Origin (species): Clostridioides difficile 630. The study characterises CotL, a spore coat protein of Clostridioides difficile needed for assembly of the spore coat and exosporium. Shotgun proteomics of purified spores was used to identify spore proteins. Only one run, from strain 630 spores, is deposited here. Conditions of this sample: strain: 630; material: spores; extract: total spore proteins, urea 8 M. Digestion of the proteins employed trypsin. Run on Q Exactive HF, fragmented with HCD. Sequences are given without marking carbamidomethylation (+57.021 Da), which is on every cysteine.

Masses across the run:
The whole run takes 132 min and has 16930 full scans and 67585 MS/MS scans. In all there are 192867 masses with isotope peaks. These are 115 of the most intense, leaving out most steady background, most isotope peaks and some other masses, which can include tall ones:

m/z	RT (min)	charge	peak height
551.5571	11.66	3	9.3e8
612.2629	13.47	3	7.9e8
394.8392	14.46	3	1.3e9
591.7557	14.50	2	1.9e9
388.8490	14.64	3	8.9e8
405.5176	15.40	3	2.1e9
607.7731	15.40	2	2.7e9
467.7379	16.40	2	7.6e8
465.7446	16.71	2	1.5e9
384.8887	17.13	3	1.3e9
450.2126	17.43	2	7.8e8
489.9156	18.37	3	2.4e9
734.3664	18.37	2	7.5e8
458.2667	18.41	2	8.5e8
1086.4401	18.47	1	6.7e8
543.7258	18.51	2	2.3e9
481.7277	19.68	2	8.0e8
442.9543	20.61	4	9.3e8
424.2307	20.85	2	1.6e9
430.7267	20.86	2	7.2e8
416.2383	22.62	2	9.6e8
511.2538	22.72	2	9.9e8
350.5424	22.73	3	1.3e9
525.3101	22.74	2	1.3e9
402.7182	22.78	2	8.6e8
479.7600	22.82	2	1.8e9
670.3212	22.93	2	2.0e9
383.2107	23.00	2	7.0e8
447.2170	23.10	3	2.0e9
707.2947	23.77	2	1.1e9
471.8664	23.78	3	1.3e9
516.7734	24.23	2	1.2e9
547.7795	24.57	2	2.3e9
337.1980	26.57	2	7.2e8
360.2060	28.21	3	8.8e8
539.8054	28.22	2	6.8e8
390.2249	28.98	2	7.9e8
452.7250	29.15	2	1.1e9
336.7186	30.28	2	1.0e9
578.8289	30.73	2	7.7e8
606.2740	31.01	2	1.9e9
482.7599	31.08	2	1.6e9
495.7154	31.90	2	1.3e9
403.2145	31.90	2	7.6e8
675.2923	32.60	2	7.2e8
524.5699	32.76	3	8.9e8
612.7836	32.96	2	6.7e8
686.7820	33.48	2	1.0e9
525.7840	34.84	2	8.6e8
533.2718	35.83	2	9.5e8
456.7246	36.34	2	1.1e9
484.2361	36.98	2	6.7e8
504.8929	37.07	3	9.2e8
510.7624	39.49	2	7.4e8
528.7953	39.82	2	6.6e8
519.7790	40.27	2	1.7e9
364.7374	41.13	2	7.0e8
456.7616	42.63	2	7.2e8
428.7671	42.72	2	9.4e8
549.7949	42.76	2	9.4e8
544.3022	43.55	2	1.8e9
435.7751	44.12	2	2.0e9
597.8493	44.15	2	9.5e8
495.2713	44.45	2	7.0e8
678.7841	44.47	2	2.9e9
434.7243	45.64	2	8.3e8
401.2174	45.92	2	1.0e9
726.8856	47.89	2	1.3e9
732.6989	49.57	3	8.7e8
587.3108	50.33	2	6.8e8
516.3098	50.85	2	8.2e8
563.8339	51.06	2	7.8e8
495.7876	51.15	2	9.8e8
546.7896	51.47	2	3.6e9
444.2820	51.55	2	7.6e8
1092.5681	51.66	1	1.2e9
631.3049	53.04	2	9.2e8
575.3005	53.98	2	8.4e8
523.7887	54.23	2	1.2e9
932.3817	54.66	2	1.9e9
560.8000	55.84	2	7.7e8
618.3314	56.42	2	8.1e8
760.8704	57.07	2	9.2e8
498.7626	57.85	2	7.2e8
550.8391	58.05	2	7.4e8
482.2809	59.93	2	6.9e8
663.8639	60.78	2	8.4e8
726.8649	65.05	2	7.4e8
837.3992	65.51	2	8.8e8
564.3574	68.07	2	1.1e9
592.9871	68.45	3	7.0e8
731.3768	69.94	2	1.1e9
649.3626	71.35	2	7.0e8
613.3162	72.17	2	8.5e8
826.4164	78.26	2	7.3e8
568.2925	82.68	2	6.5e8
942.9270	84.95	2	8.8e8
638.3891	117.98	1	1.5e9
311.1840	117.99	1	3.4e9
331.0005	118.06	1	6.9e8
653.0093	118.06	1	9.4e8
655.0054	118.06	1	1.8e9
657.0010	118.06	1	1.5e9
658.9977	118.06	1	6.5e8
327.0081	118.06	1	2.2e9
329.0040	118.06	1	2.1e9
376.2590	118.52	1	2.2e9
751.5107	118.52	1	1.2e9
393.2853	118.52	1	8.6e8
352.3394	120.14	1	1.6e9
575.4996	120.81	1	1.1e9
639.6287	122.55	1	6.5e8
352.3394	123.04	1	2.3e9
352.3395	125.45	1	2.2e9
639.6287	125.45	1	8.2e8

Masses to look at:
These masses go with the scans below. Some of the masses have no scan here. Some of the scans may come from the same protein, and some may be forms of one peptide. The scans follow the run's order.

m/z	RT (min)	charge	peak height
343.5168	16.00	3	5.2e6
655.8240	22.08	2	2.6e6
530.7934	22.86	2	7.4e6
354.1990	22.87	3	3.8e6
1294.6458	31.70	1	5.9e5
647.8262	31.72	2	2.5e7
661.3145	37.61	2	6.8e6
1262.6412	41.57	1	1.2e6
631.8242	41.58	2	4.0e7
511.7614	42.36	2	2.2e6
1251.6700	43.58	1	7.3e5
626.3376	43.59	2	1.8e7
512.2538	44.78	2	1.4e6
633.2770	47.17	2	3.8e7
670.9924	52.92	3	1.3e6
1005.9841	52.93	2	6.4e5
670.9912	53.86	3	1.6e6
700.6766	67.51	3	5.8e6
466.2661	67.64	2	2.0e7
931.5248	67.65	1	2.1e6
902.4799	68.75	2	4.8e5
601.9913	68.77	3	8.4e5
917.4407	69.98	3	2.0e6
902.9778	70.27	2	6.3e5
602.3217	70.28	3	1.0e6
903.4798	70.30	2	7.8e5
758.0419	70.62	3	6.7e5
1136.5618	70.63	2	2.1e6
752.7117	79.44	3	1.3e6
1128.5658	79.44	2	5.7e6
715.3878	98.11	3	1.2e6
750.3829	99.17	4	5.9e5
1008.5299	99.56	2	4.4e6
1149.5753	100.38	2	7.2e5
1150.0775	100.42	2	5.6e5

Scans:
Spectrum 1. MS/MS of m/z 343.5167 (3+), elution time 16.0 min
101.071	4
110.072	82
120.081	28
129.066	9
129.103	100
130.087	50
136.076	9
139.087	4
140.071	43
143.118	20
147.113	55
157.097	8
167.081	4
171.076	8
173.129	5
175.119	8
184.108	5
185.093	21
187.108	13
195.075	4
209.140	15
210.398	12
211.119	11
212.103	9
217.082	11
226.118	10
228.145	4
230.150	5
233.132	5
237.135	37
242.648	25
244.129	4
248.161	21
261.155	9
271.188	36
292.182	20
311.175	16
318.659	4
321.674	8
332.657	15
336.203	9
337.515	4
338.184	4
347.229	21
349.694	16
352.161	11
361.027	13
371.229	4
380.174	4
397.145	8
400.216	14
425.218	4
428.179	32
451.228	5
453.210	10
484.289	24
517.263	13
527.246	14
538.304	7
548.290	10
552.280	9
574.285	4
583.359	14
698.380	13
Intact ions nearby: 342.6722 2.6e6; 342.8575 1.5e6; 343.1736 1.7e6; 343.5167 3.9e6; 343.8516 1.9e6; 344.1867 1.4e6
Rank 1: QTTDVHVTK
How sure: 99%
Protein: Phosphoribosylformylglycinamidine synthase (purL, Q18CW3)
Peak assignments: y1 147.113; y2 248.161; y3 347.229; y4 484.289; y4++ 242.648; y5 583.359; y5++ 292.182; y6 698.380; y6++ 349.694; y7++ 400.216; y1-H2O 129.103; y1-NH3 130.087; y2-H2O 230.150; b2-H2O 212.103; b4-H2O 428.179; b5-H2O 527.246; b6-H2O++ 332.657; a1 101.071; p-H2O+++ 337.515; int(VH-CO) 209.140; int(TD) 217.082; int(VH) 237.135; int(VHV) 336.203; int(HVT) 338.184; int(DVH) 352.161; int(DVHV) 451.228; int(TDVH) 453.210; imm(H) 110.072

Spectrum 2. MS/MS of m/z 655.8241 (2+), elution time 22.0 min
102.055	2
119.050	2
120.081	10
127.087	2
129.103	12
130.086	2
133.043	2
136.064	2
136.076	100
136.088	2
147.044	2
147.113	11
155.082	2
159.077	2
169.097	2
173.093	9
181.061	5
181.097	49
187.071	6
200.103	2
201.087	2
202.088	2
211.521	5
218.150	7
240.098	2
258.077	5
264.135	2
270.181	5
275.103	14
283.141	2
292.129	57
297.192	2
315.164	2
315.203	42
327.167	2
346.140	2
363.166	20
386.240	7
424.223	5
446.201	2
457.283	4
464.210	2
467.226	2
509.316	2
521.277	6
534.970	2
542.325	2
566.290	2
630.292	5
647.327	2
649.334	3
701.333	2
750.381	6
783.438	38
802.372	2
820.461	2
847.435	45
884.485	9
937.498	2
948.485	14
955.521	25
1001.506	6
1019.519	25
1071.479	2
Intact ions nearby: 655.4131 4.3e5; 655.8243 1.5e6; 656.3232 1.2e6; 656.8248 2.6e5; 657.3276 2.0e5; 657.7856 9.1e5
Rank 1: YQATPTQGM[+15.9949]VAK
How sure: 99%
Protein: Phosphoribosylformylglycinamidine synthase (purL, Q18CW3)
Peak assignments: y1 147.113; y2 218.150; y5 521.277; y6 649.334; y7 750.381; y8 847.435; y8++ 424.223; y9 948.485; y10 1019.519; b2 292.129; b3 363.166; b4 464.210; y1-H2O 129.103; y1-NH3 130.086; y8-CH4SO 783.438; y9-CH4SO 884.485; y10-CH4SO 955.521; y10-H2O 1001.506; b2-NH3 275.103; b3-NH3 346.140; b4-H2O 446.201; a2 264.135; int(AT-H2O) 155.082; int(AT) 173.093; int(QA) 200.103; int(PTQ) 327.167; int(PTQGM[+15.9949]V) 630.292; imm(Y) 136.076

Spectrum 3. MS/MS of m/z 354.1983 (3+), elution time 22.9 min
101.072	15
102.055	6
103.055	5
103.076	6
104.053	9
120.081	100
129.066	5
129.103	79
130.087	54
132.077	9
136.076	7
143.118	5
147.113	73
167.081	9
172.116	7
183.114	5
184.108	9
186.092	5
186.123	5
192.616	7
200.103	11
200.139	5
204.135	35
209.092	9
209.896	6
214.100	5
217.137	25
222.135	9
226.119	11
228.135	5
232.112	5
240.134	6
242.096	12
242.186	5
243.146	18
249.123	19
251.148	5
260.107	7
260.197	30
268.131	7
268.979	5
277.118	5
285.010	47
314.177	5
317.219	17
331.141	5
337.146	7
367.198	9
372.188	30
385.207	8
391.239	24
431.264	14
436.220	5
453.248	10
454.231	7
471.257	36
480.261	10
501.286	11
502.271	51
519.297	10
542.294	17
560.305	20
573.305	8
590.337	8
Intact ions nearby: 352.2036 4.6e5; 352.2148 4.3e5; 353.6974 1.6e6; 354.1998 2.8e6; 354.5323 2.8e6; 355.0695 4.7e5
Rank 1: NKEVAQMIK
How sure: 99%
Protein: Phosphoribosylformylglycinamidine synthase (purL, Q18CW3)
Peak assignments: y1 147.113; y2 260.197; y3 391.239; y4 519.297; y5 590.337; b2 243.146; b3 372.188; b4 471.257; b5 542.294; y1-H2O 129.103; y1-NH3 130.087; y2-H2O 242.186; y4-H2O 501.286; y4-NH3 502.271; y5-NH3 573.305; b2-NH3 226.119; b4-H2O 453.248; b4-NH3 454.231; imm(Q) 101.072; imm(E) 102.055; imm(M) 104.053

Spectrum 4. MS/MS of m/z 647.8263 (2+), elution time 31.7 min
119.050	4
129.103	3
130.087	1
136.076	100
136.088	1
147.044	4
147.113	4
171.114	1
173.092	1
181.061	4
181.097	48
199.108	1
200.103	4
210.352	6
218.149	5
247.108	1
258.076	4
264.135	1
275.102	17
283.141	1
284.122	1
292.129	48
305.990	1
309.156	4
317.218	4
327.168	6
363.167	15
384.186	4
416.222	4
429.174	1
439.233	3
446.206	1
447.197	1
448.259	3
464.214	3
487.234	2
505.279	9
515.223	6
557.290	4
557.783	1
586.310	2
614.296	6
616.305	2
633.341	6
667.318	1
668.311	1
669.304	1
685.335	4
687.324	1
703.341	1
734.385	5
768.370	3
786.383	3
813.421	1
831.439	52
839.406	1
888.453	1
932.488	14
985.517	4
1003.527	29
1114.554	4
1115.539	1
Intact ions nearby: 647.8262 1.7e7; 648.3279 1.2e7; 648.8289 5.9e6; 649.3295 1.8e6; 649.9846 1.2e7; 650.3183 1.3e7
Compared with scan 2, the neutral mass is about 16.00 Da lighter. Shared peaks include scan 2's b2, b3, b4, y1 and y2. Shifted by that mass, divided by the ion's charge: that scan's y5 to 505.279, y6 to 633.341, y7 to 734.385, y8 to 831.439, y8++ to 416.222.
Rank 1: YQATPTQGMVAK
How sure: 99%
Protein: Phosphoribosylformylglycinamidine synthase (purL, Q18CW3)
Peak assignments: y1 147.113; y2 218.149; y3 317.218; y4 448.259; y5 505.279; y6 633.341; y7 734.385; y8 831.439; y8++ 416.222; y9 932.488; y10 1003.527; b2 292.129; b3 363.167; b4 464.214; y1-H2O 129.103; y1-NH3 130.087; y6-NH3 616.305; y8-H2O 813.421; y10-H2O 985.517; y11-NH3 1114.554; y11-H2O++ 557.290; y11-NH3++ 557.783; b2-NH3 275.102; b4-H2O 446.206; a2 264.135; int(VA) 171.114; int(AT) 173.092; int(TP-H2O) 181.097; int(TP) 199.108; int(QA) 200.103; int(PTQ-H2O) 309.156; int(PTQ) 327.168; int(PTQG) 384.186; int(PTQGMV) 614.296; imm(Y) 136.076

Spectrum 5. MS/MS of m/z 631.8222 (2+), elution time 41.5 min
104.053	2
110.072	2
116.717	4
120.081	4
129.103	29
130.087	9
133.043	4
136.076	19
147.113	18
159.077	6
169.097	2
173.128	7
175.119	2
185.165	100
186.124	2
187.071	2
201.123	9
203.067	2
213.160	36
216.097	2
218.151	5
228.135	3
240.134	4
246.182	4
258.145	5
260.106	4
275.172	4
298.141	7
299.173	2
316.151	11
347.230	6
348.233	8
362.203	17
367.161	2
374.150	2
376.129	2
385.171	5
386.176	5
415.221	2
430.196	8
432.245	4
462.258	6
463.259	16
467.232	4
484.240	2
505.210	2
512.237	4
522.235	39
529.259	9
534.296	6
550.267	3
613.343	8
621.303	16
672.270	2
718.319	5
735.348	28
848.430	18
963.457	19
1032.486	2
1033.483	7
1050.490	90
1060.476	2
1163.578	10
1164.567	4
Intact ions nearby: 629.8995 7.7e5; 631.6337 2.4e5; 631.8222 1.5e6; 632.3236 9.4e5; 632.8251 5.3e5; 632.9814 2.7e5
Rank 1: VLSDLNVCSQK
How sure: 99%
Protein: Phosphoribosylformylglycinamidine synthase (purL, Q18CW3)
Peak assignments: y1 147.113; y2 275.172; y3 362.203; y4 522.235; y5 621.303; y6 735.348; y7 848.430; y8 963.457; y9 1050.490; y10 1163.578; b2 213.160; b4 415.221; y1-H2O 129.103; y1-NH3 130.087; y2-NH3 258.145; y4-NH3 505.210; y6-NH3 718.319; y9-H2O 1032.486; a2 185.165; int(LS-CO) 173.128; int(LS) 201.123; int(SD) 203.067; int(SQ) 216.097; int(LN) 228.135; int(VC) 260.106; int(LSD-H2O) 298.141; int(LSD) 316.151; int(NVC) 374.150; int(CSQ) 376.129; int(SDLN) 430.196; imm(C(cam)) 133.043

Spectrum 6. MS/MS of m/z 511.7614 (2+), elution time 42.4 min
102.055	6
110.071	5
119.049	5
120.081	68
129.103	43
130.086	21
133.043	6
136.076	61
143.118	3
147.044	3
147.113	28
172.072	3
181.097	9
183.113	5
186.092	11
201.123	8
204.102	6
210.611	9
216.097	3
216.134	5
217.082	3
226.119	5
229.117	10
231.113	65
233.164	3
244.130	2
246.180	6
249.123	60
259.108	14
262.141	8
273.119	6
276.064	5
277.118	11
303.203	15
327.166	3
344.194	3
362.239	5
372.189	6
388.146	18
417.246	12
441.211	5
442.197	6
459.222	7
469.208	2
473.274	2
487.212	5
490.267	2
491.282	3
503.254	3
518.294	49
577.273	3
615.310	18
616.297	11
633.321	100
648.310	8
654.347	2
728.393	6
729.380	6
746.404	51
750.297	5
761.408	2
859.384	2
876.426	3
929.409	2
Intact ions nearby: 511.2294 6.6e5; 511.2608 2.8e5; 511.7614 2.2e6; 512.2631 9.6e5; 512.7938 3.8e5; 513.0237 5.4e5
Rank 1: EFLDTNGVK
How sure: 99%
Protein: Phosphoribosylformylglycinamidine synthase (purL, Q18CW3)
Peak assignments: y1 147.113; y2 246.180; y3 303.203; y4 417.246; y5 518.294; y6 633.321; y7 746.404; b2 277.118; y1-H2O 129.103; y1-NH3 130.086; y6-H2O 615.310; y6-NH3 616.297; y7-H2O 728.393; y7-NH3 729.380; b2-H2O 259.108; b3-H2O 372.189; b8-NH3 859.384; a1 102.055; a2 249.123; int(NG) 172.072; int(LD-CO) 201.123; int(TN) 216.097; int(DT) 217.082; int(LD) 229.117; int(TNG) 273.119; int(DTNG) 388.146; imm(F) 120.081

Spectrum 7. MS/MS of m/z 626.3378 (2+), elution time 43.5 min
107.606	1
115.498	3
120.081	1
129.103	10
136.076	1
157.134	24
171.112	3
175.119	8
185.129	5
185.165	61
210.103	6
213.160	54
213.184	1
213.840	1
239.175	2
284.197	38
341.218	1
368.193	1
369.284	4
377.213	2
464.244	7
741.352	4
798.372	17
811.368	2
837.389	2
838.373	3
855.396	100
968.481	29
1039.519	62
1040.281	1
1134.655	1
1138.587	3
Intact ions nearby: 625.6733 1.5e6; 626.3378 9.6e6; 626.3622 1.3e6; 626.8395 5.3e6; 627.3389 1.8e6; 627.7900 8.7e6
Rank 1: LVAIGGNYSTTR
How sure: 99%
Protein: Phosphoribosylformylglycinamidine synthase (purL, Q18CW3)
Peak assignments: y1 175.119; y3 377.213; y4 464.244; y6 741.352; y7 798.372; y8 855.396; y9 968.481; y10 1039.519; y11 1138.587; b2 213.160; b3 284.197; y8-H2O 837.389; y8-NH3 838.373; a2 185.165; int(AI-CO) 157.134; int(VA) 171.112; int(AI) 185.129; int(VAIG) 341.218; imm(Y) 136.076

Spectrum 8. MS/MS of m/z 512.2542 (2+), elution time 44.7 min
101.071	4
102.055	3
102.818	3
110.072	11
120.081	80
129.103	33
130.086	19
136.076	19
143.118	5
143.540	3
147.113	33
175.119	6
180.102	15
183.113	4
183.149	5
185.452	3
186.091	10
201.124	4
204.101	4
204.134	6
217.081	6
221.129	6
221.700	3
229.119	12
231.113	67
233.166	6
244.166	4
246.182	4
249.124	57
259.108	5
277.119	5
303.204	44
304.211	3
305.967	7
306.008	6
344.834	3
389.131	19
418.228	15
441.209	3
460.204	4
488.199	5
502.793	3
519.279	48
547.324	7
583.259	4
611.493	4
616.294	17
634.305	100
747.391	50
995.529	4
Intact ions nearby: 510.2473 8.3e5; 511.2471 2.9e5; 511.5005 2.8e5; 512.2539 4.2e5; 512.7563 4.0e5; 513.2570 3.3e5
Compared with scan 6, this peptide measures about 0.99 Da heavier. The peaks in common include scan 6's b2, y1, y2 and y3. Shifted by that mass: that scan's y4 to 418.228, y5 to 519.279, y6 to 634.305, y7 to 747.391.
Rank 1: EFLDTN[+0.9840]GVK
How sure: 99%
Protein: Phosphoribosylformylglycinamidine synthase (purL, Q18CW3)
Peak assignments: y1 147.113; y2 246.182; y3 303.204; y4 418.228; y5 519.279; y6 634.305; y7 747.391; b2 277.119; y1-H2O 129.103; y1-NH3 130.086; y6-H2O 616.294; b2-H2O 259.108; a1 102.055; a2 249.124; int(LD-CO) 201.124; int(DT) 217.081; int(LD) 229.119; int(DTN[+0.9840]G) 389.131; imm(F) 120.081

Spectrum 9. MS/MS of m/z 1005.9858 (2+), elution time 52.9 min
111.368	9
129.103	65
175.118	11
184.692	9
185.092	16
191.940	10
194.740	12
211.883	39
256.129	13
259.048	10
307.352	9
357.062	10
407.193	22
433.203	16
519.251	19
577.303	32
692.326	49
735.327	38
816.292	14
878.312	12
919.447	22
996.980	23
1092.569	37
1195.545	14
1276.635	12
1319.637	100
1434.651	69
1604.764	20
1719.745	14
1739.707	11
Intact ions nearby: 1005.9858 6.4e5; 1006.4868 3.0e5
Rank 1: KYDGLDGTELAISESQER
How sure: 90%
Protein: Phosphoribosylformylglycinamidine synthase (purL, Q18CW3)
Peak assignments: y1 175.118; y4 519.251; y6 735.327; y8 919.447; y12 1319.637; y13 1434.651; y15 1604.764; b3 407.193; b5 577.303; b6 692.326; b12 1276.635; p-H2O++ 996.980

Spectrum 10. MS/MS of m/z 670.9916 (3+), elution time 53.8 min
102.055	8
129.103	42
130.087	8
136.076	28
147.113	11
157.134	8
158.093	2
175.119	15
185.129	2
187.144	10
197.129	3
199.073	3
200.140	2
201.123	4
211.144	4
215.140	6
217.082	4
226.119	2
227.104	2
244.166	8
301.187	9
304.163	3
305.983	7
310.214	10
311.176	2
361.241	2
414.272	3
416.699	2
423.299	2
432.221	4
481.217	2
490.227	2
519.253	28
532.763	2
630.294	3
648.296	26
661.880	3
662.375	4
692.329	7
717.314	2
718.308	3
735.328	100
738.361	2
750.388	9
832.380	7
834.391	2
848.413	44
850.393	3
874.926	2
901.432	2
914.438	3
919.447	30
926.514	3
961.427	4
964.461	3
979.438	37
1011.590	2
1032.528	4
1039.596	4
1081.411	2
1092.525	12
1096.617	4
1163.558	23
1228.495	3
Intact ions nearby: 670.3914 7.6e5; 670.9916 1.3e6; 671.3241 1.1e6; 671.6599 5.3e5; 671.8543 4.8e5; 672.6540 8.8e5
Same neutral mass as scan 9, in a different charge state. The peaks in common include scan 9's b6, y1, y4, y6 and y8.
Rank 1: KYDGLDGTELAISESQER
How sure: 99%
Protein: Phosphoribosylformylglycinamidine synthase (purL, Q18CW3)
Peak assignments: y1 175.119; y2 304.163; y3 432.221; y4 519.253; y5 648.296; y6 735.328; y7 848.413; y8 919.447; y9 1032.528; b6 692.329; b8 850.393; b9 979.438; b9++ 490.227; b10 1092.525; b11 1163.558; y1-NH3 158.093; y6-H2O 717.314; y6-NH3 718.308; y8-H2O 901.432; b8-H2O 832.380; b8-H2O++ 416.699; b9-H2O 961.427; b9-H2O++ 481.217; int(LA-CO) 157.134; int(LA) 185.129; int(SE-H2O) 199.073; int(IS) 201.123; int(SE) 217.082; imm(E) 102.055; imm(Y) 136.076

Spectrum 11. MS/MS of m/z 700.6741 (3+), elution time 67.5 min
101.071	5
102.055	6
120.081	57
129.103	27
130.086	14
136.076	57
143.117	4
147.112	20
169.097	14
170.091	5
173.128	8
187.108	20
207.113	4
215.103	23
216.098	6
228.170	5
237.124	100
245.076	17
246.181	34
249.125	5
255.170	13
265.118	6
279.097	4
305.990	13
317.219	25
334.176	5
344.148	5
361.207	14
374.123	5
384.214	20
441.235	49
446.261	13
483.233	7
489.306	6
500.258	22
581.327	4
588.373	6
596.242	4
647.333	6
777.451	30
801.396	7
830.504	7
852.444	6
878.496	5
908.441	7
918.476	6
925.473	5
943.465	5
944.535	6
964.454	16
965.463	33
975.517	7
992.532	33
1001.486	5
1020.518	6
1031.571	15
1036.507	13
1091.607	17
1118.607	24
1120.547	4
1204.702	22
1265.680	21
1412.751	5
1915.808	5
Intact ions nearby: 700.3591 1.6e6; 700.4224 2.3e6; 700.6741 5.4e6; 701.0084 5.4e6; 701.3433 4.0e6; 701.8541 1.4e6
Rank 1: VDEENTFFSSNEIVKDVK
How sure: 99%
Protein: Phosphoribosylformylglycinamidine synthase (purL, Q18CW3)
Peak assignments: y1 147.112; y2 246.181; y3 361.207; y4 489.306; y5 588.373; y7 830.504; y8 944.535; y9 1031.571; y10 1118.607; y11 1265.680; y12 1412.751; y16++ 943.465; b2 215.103; b3 344.148; y1-H2O 129.103; y1-NH3 130.086; y2-H2O 228.170; a2 187.108; int(DEE) 374.123; imm(E) 102.055; imm(F) 120.081

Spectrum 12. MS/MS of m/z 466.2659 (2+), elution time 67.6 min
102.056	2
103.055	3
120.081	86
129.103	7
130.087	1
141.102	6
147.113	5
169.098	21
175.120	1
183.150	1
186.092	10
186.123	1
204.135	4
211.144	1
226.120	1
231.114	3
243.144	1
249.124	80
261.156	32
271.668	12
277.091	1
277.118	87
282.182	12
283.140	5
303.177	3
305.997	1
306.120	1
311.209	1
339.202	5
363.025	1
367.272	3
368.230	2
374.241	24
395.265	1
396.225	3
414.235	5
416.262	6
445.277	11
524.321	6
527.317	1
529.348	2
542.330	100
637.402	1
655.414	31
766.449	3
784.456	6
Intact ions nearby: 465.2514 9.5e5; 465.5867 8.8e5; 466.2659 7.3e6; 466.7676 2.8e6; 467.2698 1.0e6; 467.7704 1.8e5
Rank 1: FEIPAIGGK
How sure: 99%
Protein: Phosphoribosylformylglycinamidine synthase (purL, Q18CW3)
Peak assignments: y1 147.113; y2 204.135; y3 261.156; y4 374.241; y5 445.277; y6 542.330; y6++ 271.668; y7 655.414; y8 784.456; b2 277.118; y1-H2O 129.103; y1-NH3 130.087; y2-H2O 186.123; y3-H2O 243.144; y8-H2O 766.449; a2 249.124; int(PA-CO) 141.102; int(PA) 169.098; int(IP-CO) 183.150; int(IP) 211.144; int(IPA) 282.182; int(PAIG) 339.202; int(IPAI) 395.265; int(PAIGG) 396.225; imm(E) 102.056; imm(F) 120.081

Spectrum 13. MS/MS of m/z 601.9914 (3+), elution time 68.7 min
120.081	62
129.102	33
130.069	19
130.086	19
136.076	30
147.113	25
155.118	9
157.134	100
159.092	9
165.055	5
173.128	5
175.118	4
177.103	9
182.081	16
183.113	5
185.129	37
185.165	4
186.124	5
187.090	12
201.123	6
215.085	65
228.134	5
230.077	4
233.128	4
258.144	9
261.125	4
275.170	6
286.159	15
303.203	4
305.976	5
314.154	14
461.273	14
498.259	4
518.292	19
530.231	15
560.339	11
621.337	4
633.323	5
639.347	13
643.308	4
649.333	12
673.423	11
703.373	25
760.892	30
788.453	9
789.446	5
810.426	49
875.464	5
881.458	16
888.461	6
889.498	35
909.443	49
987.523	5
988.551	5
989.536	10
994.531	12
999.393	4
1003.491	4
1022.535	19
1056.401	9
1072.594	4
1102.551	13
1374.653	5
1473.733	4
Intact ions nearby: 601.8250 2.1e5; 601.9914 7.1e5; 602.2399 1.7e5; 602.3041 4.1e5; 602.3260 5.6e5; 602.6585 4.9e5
Compared with scan 6, this peptide measures about 781.44 Da heavier. The peaks in common include that scan's y1, y3, y5 and y6.
Rank 1: AIVDINREFLDTNGVK
How sure: 99%
Protein: Phosphoribosylformylglycinamidine synthase (purL, Q18CW3)
Peak assignments: y1 147.113; y3 303.203; y5 518.292; y6 633.323; y12++ 703.373; y13++ 760.892; y14++ 810.426; b2 185.129; y1-H2O 129.102; y1-NH3 130.086; y8-H2O 875.464; a2 157.134; int(IN) 228.134; imm(F) 120.081

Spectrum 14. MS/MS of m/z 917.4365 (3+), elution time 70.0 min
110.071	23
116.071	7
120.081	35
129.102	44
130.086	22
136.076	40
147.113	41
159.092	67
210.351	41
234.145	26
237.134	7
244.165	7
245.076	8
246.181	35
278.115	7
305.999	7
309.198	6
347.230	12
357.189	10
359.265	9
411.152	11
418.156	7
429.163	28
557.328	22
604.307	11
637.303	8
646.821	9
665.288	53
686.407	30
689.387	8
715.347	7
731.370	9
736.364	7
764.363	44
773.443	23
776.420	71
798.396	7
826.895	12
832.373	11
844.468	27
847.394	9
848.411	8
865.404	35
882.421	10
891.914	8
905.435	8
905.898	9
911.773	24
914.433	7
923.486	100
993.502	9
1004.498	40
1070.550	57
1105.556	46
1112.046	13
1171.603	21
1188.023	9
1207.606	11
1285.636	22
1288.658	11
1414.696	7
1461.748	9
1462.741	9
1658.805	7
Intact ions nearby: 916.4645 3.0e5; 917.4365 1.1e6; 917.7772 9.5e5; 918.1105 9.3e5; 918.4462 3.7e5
Rank 1: [-17.0265]-QTTDVHVTKVDEENTFFSSNEIVK
How sure: 90%
Protein: Phosphoribosylformylglycinamidine synthase (purL, Q18CW3)
Peak assignments: y1 147.113; y2 246.181; y3 359.265; y6 689.387; y7 776.420; y8 923.486; y9 1070.550; y10 1171.603; y11 1285.636; y12 1414.696; y19++ 1112.046; b4 429.163; b6 665.288; b7 764.363; b8 865.404; b9 993.502; b11 1207.606; b11++ 604.307; b16++ 914.433; y1-H2O 129.102; y1-NH3 130.086; b4-H2O 411.152; b8-H2O 847.394; b15-NH3++ 832.373; b16-H2O++ 905.435; b16-NH3++ 905.898; b21-NH3++ 1188.023; a7 736.364; p-NH3+++ 911.773; int(VH) 237.134; int(DE) 245.076; int(SSNE) 418.156; imm(H) 110.071; imm(F) 120.081

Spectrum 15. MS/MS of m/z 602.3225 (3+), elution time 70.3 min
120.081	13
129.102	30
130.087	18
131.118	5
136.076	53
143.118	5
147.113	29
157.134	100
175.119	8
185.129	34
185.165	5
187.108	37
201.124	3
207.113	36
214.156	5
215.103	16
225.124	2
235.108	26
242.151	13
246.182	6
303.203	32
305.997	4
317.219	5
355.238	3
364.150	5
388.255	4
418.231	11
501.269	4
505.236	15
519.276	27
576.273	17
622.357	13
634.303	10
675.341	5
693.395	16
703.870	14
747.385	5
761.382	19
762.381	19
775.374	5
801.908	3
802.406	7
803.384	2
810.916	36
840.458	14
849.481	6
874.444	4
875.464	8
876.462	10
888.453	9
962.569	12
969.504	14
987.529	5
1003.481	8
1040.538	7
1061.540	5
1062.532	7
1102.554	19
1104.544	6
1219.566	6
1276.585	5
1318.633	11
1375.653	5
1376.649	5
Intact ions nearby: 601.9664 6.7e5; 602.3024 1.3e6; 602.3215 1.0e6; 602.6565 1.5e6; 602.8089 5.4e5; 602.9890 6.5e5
Relative to scan 13, the neutral mass is about 0.99 Da heavier. The peaks in common include scan 13's b2, y1 and y3. Shifted by that mass, divided by the ion's charge: scan 13's y5 to 519.276, y6 to 634.303, y12++ to 703.870, y13++ to 761.382, y14++ to 810.916.
Rank 1: AIVDINREFLDTN[+0.9840]GVK
How sure: 99%
Protein: Phosphoribosylformylglycinamidine synthase (purL, Q18CW3)
Peak assignments: y1 147.113; y2 246.182; y3 303.203; y4 418.231; y5 519.276; y6 634.303; y7 747.385; y12++ 703.870; y13++ 761.382; y14++ 810.916; b2 185.129; y1-H2O 129.102; y1-NH3 130.087; y5-H2O 501.269; y14-H2O++ 801.908; y14-NH3++ 802.406; a2 157.134; int(VD-CO) 187.108; int(VD) 215.103; imm(F) 120.081

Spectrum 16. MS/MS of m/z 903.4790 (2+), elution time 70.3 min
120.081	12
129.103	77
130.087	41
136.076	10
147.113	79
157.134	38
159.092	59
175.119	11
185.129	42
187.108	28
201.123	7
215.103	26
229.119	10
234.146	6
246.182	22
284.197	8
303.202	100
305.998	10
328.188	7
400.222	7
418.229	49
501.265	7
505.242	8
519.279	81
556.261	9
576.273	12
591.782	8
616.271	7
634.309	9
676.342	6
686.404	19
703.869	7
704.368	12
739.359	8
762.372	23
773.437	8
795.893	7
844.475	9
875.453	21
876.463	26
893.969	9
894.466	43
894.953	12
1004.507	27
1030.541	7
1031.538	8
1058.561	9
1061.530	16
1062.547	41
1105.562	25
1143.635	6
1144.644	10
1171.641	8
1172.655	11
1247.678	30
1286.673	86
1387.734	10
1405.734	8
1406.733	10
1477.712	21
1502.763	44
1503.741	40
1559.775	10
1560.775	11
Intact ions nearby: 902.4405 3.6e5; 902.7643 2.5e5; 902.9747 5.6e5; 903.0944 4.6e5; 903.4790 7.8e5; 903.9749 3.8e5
Rank 1: AIVDINREFLDTN[+0.9840]GVK with an M+1 precursor
How sure: 90%
Protein: Phosphoribosylformylglycinamidine synthase (purL, Q18CW3)
Peak assignments: y1 147.113; y2 246.182; y3 303.202; y4 418.229; y5 519.279; y6 634.309; y8 894.466; y12 1406.733; y12++ 703.869; b2 185.129; b3 284.197; b9 1058.561; b10 1171.641; b11 1286.673; b12 1387.734; b13 1502.763; b14 1559.775; y1-H2O 129.103; y1-NH3 130.087; y4-H2O 400.222; y5-H2O 501.265; y8-H2O 876.463; y13-H2O 1503.741; a2 157.134; p-H2O++ 893.969; int(VD-CO) 187.108; int(DI-CO) 201.123; int(VD) 215.103; int(DI) 229.119; int(IVD) 328.188; imm(F) 120.081; y12++ 13C 704.368; b10 13C 1172.655; b14 13C 1560.775

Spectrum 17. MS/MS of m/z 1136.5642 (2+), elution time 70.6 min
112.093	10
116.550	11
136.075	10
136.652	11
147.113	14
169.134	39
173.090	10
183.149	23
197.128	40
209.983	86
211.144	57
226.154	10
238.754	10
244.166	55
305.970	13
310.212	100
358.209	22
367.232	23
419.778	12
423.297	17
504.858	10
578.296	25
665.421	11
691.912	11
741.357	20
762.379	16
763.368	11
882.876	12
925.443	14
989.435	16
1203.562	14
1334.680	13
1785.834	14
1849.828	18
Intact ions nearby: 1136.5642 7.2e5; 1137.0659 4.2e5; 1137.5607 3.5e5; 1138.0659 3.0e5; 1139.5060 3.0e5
Rank 1: IPVLGGETNTSTIM[+15.9949]TYGYNPK
How sure: 99%
Protein: Phosphoribosylformylglycinamidine synthase (purL, Q18CW3)
Peak assignments: y1 147.113; y2 244.166; y3 358.209; y5 578.296; y6 741.357; y8 989.435; y10 1203.562; y17 1849.828; b2 211.144; b3 310.212; b4 423.297; y2-H2O 226.154; y8-CH4SO 925.443; y17-CH4SO 1785.834; a2 183.149; int(PV-CO) 169.134; int(PV) 197.128; int(PVLG) 367.232; imm(Y) 136.075

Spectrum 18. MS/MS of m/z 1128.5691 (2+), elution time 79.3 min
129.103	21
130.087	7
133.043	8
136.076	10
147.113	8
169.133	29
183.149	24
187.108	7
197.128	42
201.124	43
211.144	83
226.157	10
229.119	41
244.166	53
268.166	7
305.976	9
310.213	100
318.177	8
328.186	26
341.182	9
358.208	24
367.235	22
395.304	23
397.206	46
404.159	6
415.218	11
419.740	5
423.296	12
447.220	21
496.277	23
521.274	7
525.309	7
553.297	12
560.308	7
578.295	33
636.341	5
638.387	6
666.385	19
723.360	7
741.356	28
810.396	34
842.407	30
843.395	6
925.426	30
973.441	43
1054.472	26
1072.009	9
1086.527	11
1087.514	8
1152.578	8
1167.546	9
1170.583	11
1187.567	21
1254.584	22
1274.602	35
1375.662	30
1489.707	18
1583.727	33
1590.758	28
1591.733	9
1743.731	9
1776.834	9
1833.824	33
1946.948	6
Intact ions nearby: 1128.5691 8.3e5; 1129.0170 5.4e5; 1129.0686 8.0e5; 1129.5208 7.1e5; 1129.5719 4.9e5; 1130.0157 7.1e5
Compared with scan 17, the neutral mass is about 15.99 Da lighter. Recurring here: scan 17's b2, b3, b4, y1, y2, y3, y5 and y6. Shifted by that mass: scan 17's y8 to 973.441, y10 to 1187.567, y17 to 1833.824.
Rank 1: IPVLGGETNTSTIMTYGYNPK
How sure: 99%
Protein: Phosphoribosylformylglycinamidine synthase (purL, Q18CW3)
Peak assignments: y1 147.113; y2 244.166; y3 358.208; y4 521.274; y5 578.295; y6 741.356; y7 842.407; y8 973.441; y9 1086.527; y10 1187.567; y11 1274.602; y12 1375.662; y13 1489.707; y14 1590.758; y16 1776.834; y17 1833.824; y18 1946.948; y20++ 1072.009; b2 211.144; b3 310.213; b4 423.296; b7 666.385; b12 1170.583; y1-H2O 129.103; y1-NH3 130.087; y2-H2O 226.157; y3-NH3 341.182; b12-H2O 1152.578; a2 183.149; a4 395.304; a7 638.387; int(PV-CO) 169.133; int(PV) 197.128; int(PVLG) 367.235; int(PVLGGE) 553.297; imm(Y) 136.076

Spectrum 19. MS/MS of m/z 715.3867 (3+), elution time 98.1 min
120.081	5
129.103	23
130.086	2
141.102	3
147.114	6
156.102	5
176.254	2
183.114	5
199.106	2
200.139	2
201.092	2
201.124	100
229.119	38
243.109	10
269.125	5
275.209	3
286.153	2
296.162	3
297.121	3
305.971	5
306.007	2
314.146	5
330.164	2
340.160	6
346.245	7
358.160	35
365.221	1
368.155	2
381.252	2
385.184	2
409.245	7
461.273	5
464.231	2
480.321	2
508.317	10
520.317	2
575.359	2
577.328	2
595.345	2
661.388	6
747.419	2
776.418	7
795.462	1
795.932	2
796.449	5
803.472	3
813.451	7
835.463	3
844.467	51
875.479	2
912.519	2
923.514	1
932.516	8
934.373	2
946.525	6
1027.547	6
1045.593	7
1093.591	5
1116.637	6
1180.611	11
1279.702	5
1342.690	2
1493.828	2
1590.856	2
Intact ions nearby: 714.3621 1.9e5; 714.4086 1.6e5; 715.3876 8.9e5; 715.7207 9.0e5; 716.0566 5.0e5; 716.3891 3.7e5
Rank 1: DIEVPPTLVSFAVDTVDAKK
How sure: 99%
Protein: Phosphoribosylformylglycinamidine synthase (purL, Q18CW3)
Peak assignments: y1 147.114; y2 275.209; y3 346.245; y4 461.273; y6 661.388; y7 776.418; y8 875.479; y9 946.525; y10 1093.591; y11 1180.611; y12 1279.702; y14 1493.828; y14++ 747.419; y15 1590.856; y15++ 795.932; y16++ 844.467; b2 229.119; b3 358.160; y1-H2O 129.103; y1-NH3 130.086; y16-H2O++ 835.463; a2 201.124; a3 330.164; int(PT) 199.106; int(AK) 200.139; int(PPT) 296.162; int(PPTL) 409.245; int(PPTLV) 508.317; int(PPTLVS) 595.345; imm(F) 120.081
Probable second peptide in the scan: AGNAALEEVLMALK, charge 2, m/z 715.39; its peaks: b3 243.109; b4 314.146; b5 385.184; y5 575.359; y7 803.472; y8 932.516; y9 1045.593; y10 1116.637

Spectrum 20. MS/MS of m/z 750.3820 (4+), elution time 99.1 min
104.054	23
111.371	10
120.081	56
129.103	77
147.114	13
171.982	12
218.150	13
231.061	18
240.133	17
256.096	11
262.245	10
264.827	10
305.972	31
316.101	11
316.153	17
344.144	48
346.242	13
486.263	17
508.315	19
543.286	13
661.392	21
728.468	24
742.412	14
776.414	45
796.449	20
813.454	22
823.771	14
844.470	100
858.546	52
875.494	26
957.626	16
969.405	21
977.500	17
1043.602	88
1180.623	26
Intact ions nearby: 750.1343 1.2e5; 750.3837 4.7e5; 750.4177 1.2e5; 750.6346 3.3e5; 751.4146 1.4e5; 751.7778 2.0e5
Rank 1: DSMSGTFKDIEVPPTLVSFAVDTVDAKK with an M+1 precursor
How sure: 90%
Protein: Phosphoribosylformylglycinamidine synthase (purL, Q18CW3)
Peak assignments: y1 147.114; y3 346.242; y6 661.392; y7 776.414; y8 875.494; y11 1180.623; y16++ 844.470; b9 969.405; y1-H2O 129.103; b3-H2O 316.101; int(VDT) 316.153; int(PPTLV) 508.315; imm(M) 104.054; imm(F) 120.081

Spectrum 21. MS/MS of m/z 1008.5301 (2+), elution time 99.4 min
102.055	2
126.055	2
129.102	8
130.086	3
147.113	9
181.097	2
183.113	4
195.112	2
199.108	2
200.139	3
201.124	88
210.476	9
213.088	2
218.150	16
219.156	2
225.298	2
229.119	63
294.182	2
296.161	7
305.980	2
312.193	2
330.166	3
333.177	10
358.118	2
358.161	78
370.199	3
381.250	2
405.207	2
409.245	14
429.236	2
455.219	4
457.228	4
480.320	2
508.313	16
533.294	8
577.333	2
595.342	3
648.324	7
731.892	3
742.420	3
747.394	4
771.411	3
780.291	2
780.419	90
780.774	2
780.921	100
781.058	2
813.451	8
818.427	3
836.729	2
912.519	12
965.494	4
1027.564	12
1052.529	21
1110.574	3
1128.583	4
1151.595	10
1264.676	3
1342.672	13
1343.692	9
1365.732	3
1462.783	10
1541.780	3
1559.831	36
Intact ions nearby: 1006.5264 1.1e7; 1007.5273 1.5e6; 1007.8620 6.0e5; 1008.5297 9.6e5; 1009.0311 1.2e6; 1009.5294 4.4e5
Relative to scan 19, this peptide measures about 128.09 Da lighter. Shared peaks include that scan's b2, b3 and y1. Shifted by that mass: that scan's y3 to 218.150 (y2 here), y4 to 333.177 (y3 here), y6 to 533.294 (y5 here), y7 to 648.324 (y6 here), y8 to 747.394 (y7 here).
Rank 1: DIEVPPTLVSFAVDTVDAK
How sure: 99%
Protein: Phosphoribosylformylglycinamidine synthase (purL, Q18CW3)
Peak assignments: y1 147.113; y2 218.150; y3 333.177; y5 533.294; y6 648.324; y7 747.394; y8 818.427; y9 965.494; y10 1052.529; y11 1151.595; y12 1264.676; y13 1365.732; y14 1462.783; y14++ 731.892; y15 1559.831; y15++ 780.419; b2 229.119; b3 358.161; b4 457.228; y1-H2O 129.102; y1-NH3 130.086; y2-H2O 200.139; y15-H2O++ 771.411; a2 201.124; a3 330.166; a4 429.236; int(PT-H2O) 181.097; int(PP) 195.112; int(PT) 199.108; int(VPP) 294.182; int(PPT) 296.161; int(PTL) 312.193; int(PPTL) 409.245; int(PPTLV) 508.313; int(PPTLVS) 595.342; imm(E) 102.055; y15++ 13C 780.921

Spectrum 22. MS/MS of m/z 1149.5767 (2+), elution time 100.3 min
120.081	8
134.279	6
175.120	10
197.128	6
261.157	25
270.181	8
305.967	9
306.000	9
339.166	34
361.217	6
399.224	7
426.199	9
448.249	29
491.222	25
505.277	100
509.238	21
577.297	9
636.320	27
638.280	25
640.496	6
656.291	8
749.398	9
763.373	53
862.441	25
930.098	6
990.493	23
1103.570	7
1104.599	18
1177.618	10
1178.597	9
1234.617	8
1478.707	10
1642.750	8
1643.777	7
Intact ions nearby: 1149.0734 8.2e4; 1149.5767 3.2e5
Rank 1: GLVEMFDNTIGGNTVLMPFGGK with an M+1 precursor
How sure: 85%
Protein: Phosphoribosylformylglycinamidine synthase (purL, Q18CW3)
Peak assignments: y3 261.157; y5 505.277; y6 636.320; y7 749.398; y12 1177.618; b3 270.181; b4 399.224; y11-NH3 1103.570; imm(F) 120.081

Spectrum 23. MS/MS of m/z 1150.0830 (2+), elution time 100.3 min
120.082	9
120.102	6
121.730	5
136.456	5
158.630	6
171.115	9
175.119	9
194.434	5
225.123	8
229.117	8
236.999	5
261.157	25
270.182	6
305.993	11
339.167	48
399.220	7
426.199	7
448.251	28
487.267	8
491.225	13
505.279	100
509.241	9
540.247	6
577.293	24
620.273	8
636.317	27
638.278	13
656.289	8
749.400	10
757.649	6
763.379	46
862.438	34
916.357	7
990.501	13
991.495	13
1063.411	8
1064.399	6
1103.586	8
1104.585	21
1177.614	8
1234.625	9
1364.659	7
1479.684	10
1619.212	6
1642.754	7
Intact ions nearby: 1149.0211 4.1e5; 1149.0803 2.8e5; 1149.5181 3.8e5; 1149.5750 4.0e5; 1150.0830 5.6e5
Rank 1: GLVEMFDNTIGGNTVLMPFGGK with an M+2 precursor
How sure: 85%
Protein: Phosphoribosylformylglycinamidine synthase (purL, Q18CW3)
Peak assignments: y3 261.157; y5 505.279; y6 636.317; y7 749.400; y12 1177.614; b2 171.115; b3 270.182; b4 399.220; imm(F) 120.082

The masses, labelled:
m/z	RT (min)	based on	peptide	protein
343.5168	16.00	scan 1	QTTDVHVTK	purL
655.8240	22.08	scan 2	YQATPTQGM[+15.9949]VAK	purL
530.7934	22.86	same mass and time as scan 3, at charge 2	NKEVAQMIK	purL
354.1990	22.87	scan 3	NKEVAQMIK	purL
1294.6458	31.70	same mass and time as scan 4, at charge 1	YQATPTQGMVAK	purL
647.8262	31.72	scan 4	YQATPTQGMVAK	purL
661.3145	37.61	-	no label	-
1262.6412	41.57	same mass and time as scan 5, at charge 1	VLSDLNVCSQK	purL
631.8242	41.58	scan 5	VLSDLNVCSQK	purL
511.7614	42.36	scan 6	EFLDTNGVK	purL
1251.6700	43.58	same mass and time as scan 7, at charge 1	LVAIGGNYSTTR	purL
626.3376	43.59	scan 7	LVAIGGNYSTTR	purL
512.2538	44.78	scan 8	EFLDTN[+0.9840]GVK	purL
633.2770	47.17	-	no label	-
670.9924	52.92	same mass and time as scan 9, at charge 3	KYDGLDGTELAISESQER	purL
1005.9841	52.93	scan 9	KYDGLDGTELAISESQER	purL
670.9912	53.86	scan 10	KYDGLDGTELAISESQER	purL
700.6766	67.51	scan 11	VDEENTFFSSNEIVKDVK	purL
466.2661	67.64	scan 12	FEIPAIGGK	purL
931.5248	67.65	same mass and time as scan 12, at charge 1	FEIPAIGGK	purL
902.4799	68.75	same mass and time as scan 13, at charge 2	AIVDINREFLDTNGVK	purL
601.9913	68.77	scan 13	AIVDINREFLDTNGVK	purL
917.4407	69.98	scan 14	[-17.0265]-QTTDVHVTKVDEENTFFSSNEIVK	purL
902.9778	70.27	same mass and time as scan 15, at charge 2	AIVDINREFLDTN[+0.9840]GVK	purL
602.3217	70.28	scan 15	AIVDINREFLDTN[+0.9840]GVK	purL
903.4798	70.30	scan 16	AIVDINREFLDTN[+0.9840]GVK with an M+1 precursor	purL
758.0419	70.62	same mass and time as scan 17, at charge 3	IPVLGGETNTSTIM[+15.9949]TYGYNPK	purL
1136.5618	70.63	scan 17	IPVLGGETNTSTIM[+15.9949]TYGYNPK	purL
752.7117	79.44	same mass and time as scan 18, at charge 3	IPVLGGETNTSTIMTYGYNPK	purL
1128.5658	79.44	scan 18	IPVLGGETNTSTIMTYGYNPK	purL
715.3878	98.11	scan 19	DIEVPPTLVSFAVDTVDAKK	purL
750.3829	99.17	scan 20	DSMSGTFKDIEVPPTLVSFAVDTVDAKK with an M+1 precursor	purL
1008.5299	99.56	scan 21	DIEVPPTLVSFAVDTVDAK	purL
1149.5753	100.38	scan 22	GLVEMFDNTIGGNTVLMPFGGK with an M+1 precursor	purL
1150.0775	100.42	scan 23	GLVEMFDNTIGGNTVLMPFGGK with an M+2 precursor	purL

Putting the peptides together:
- Scans 1, 2, 3, 4, 5, 6, 7, 8, 9, 10, 11, 12, 13, 14, 15, 16, 17, 18, 19, 20, 21, 22 and 23: 16 peptides of Phosphoribosylformylglycinamidine synthase (purL, Q18CW3). These scans cover residues 504-512, 543-560, 604-646, 657-722, 743-754 and 788-824 of its 1268 residues.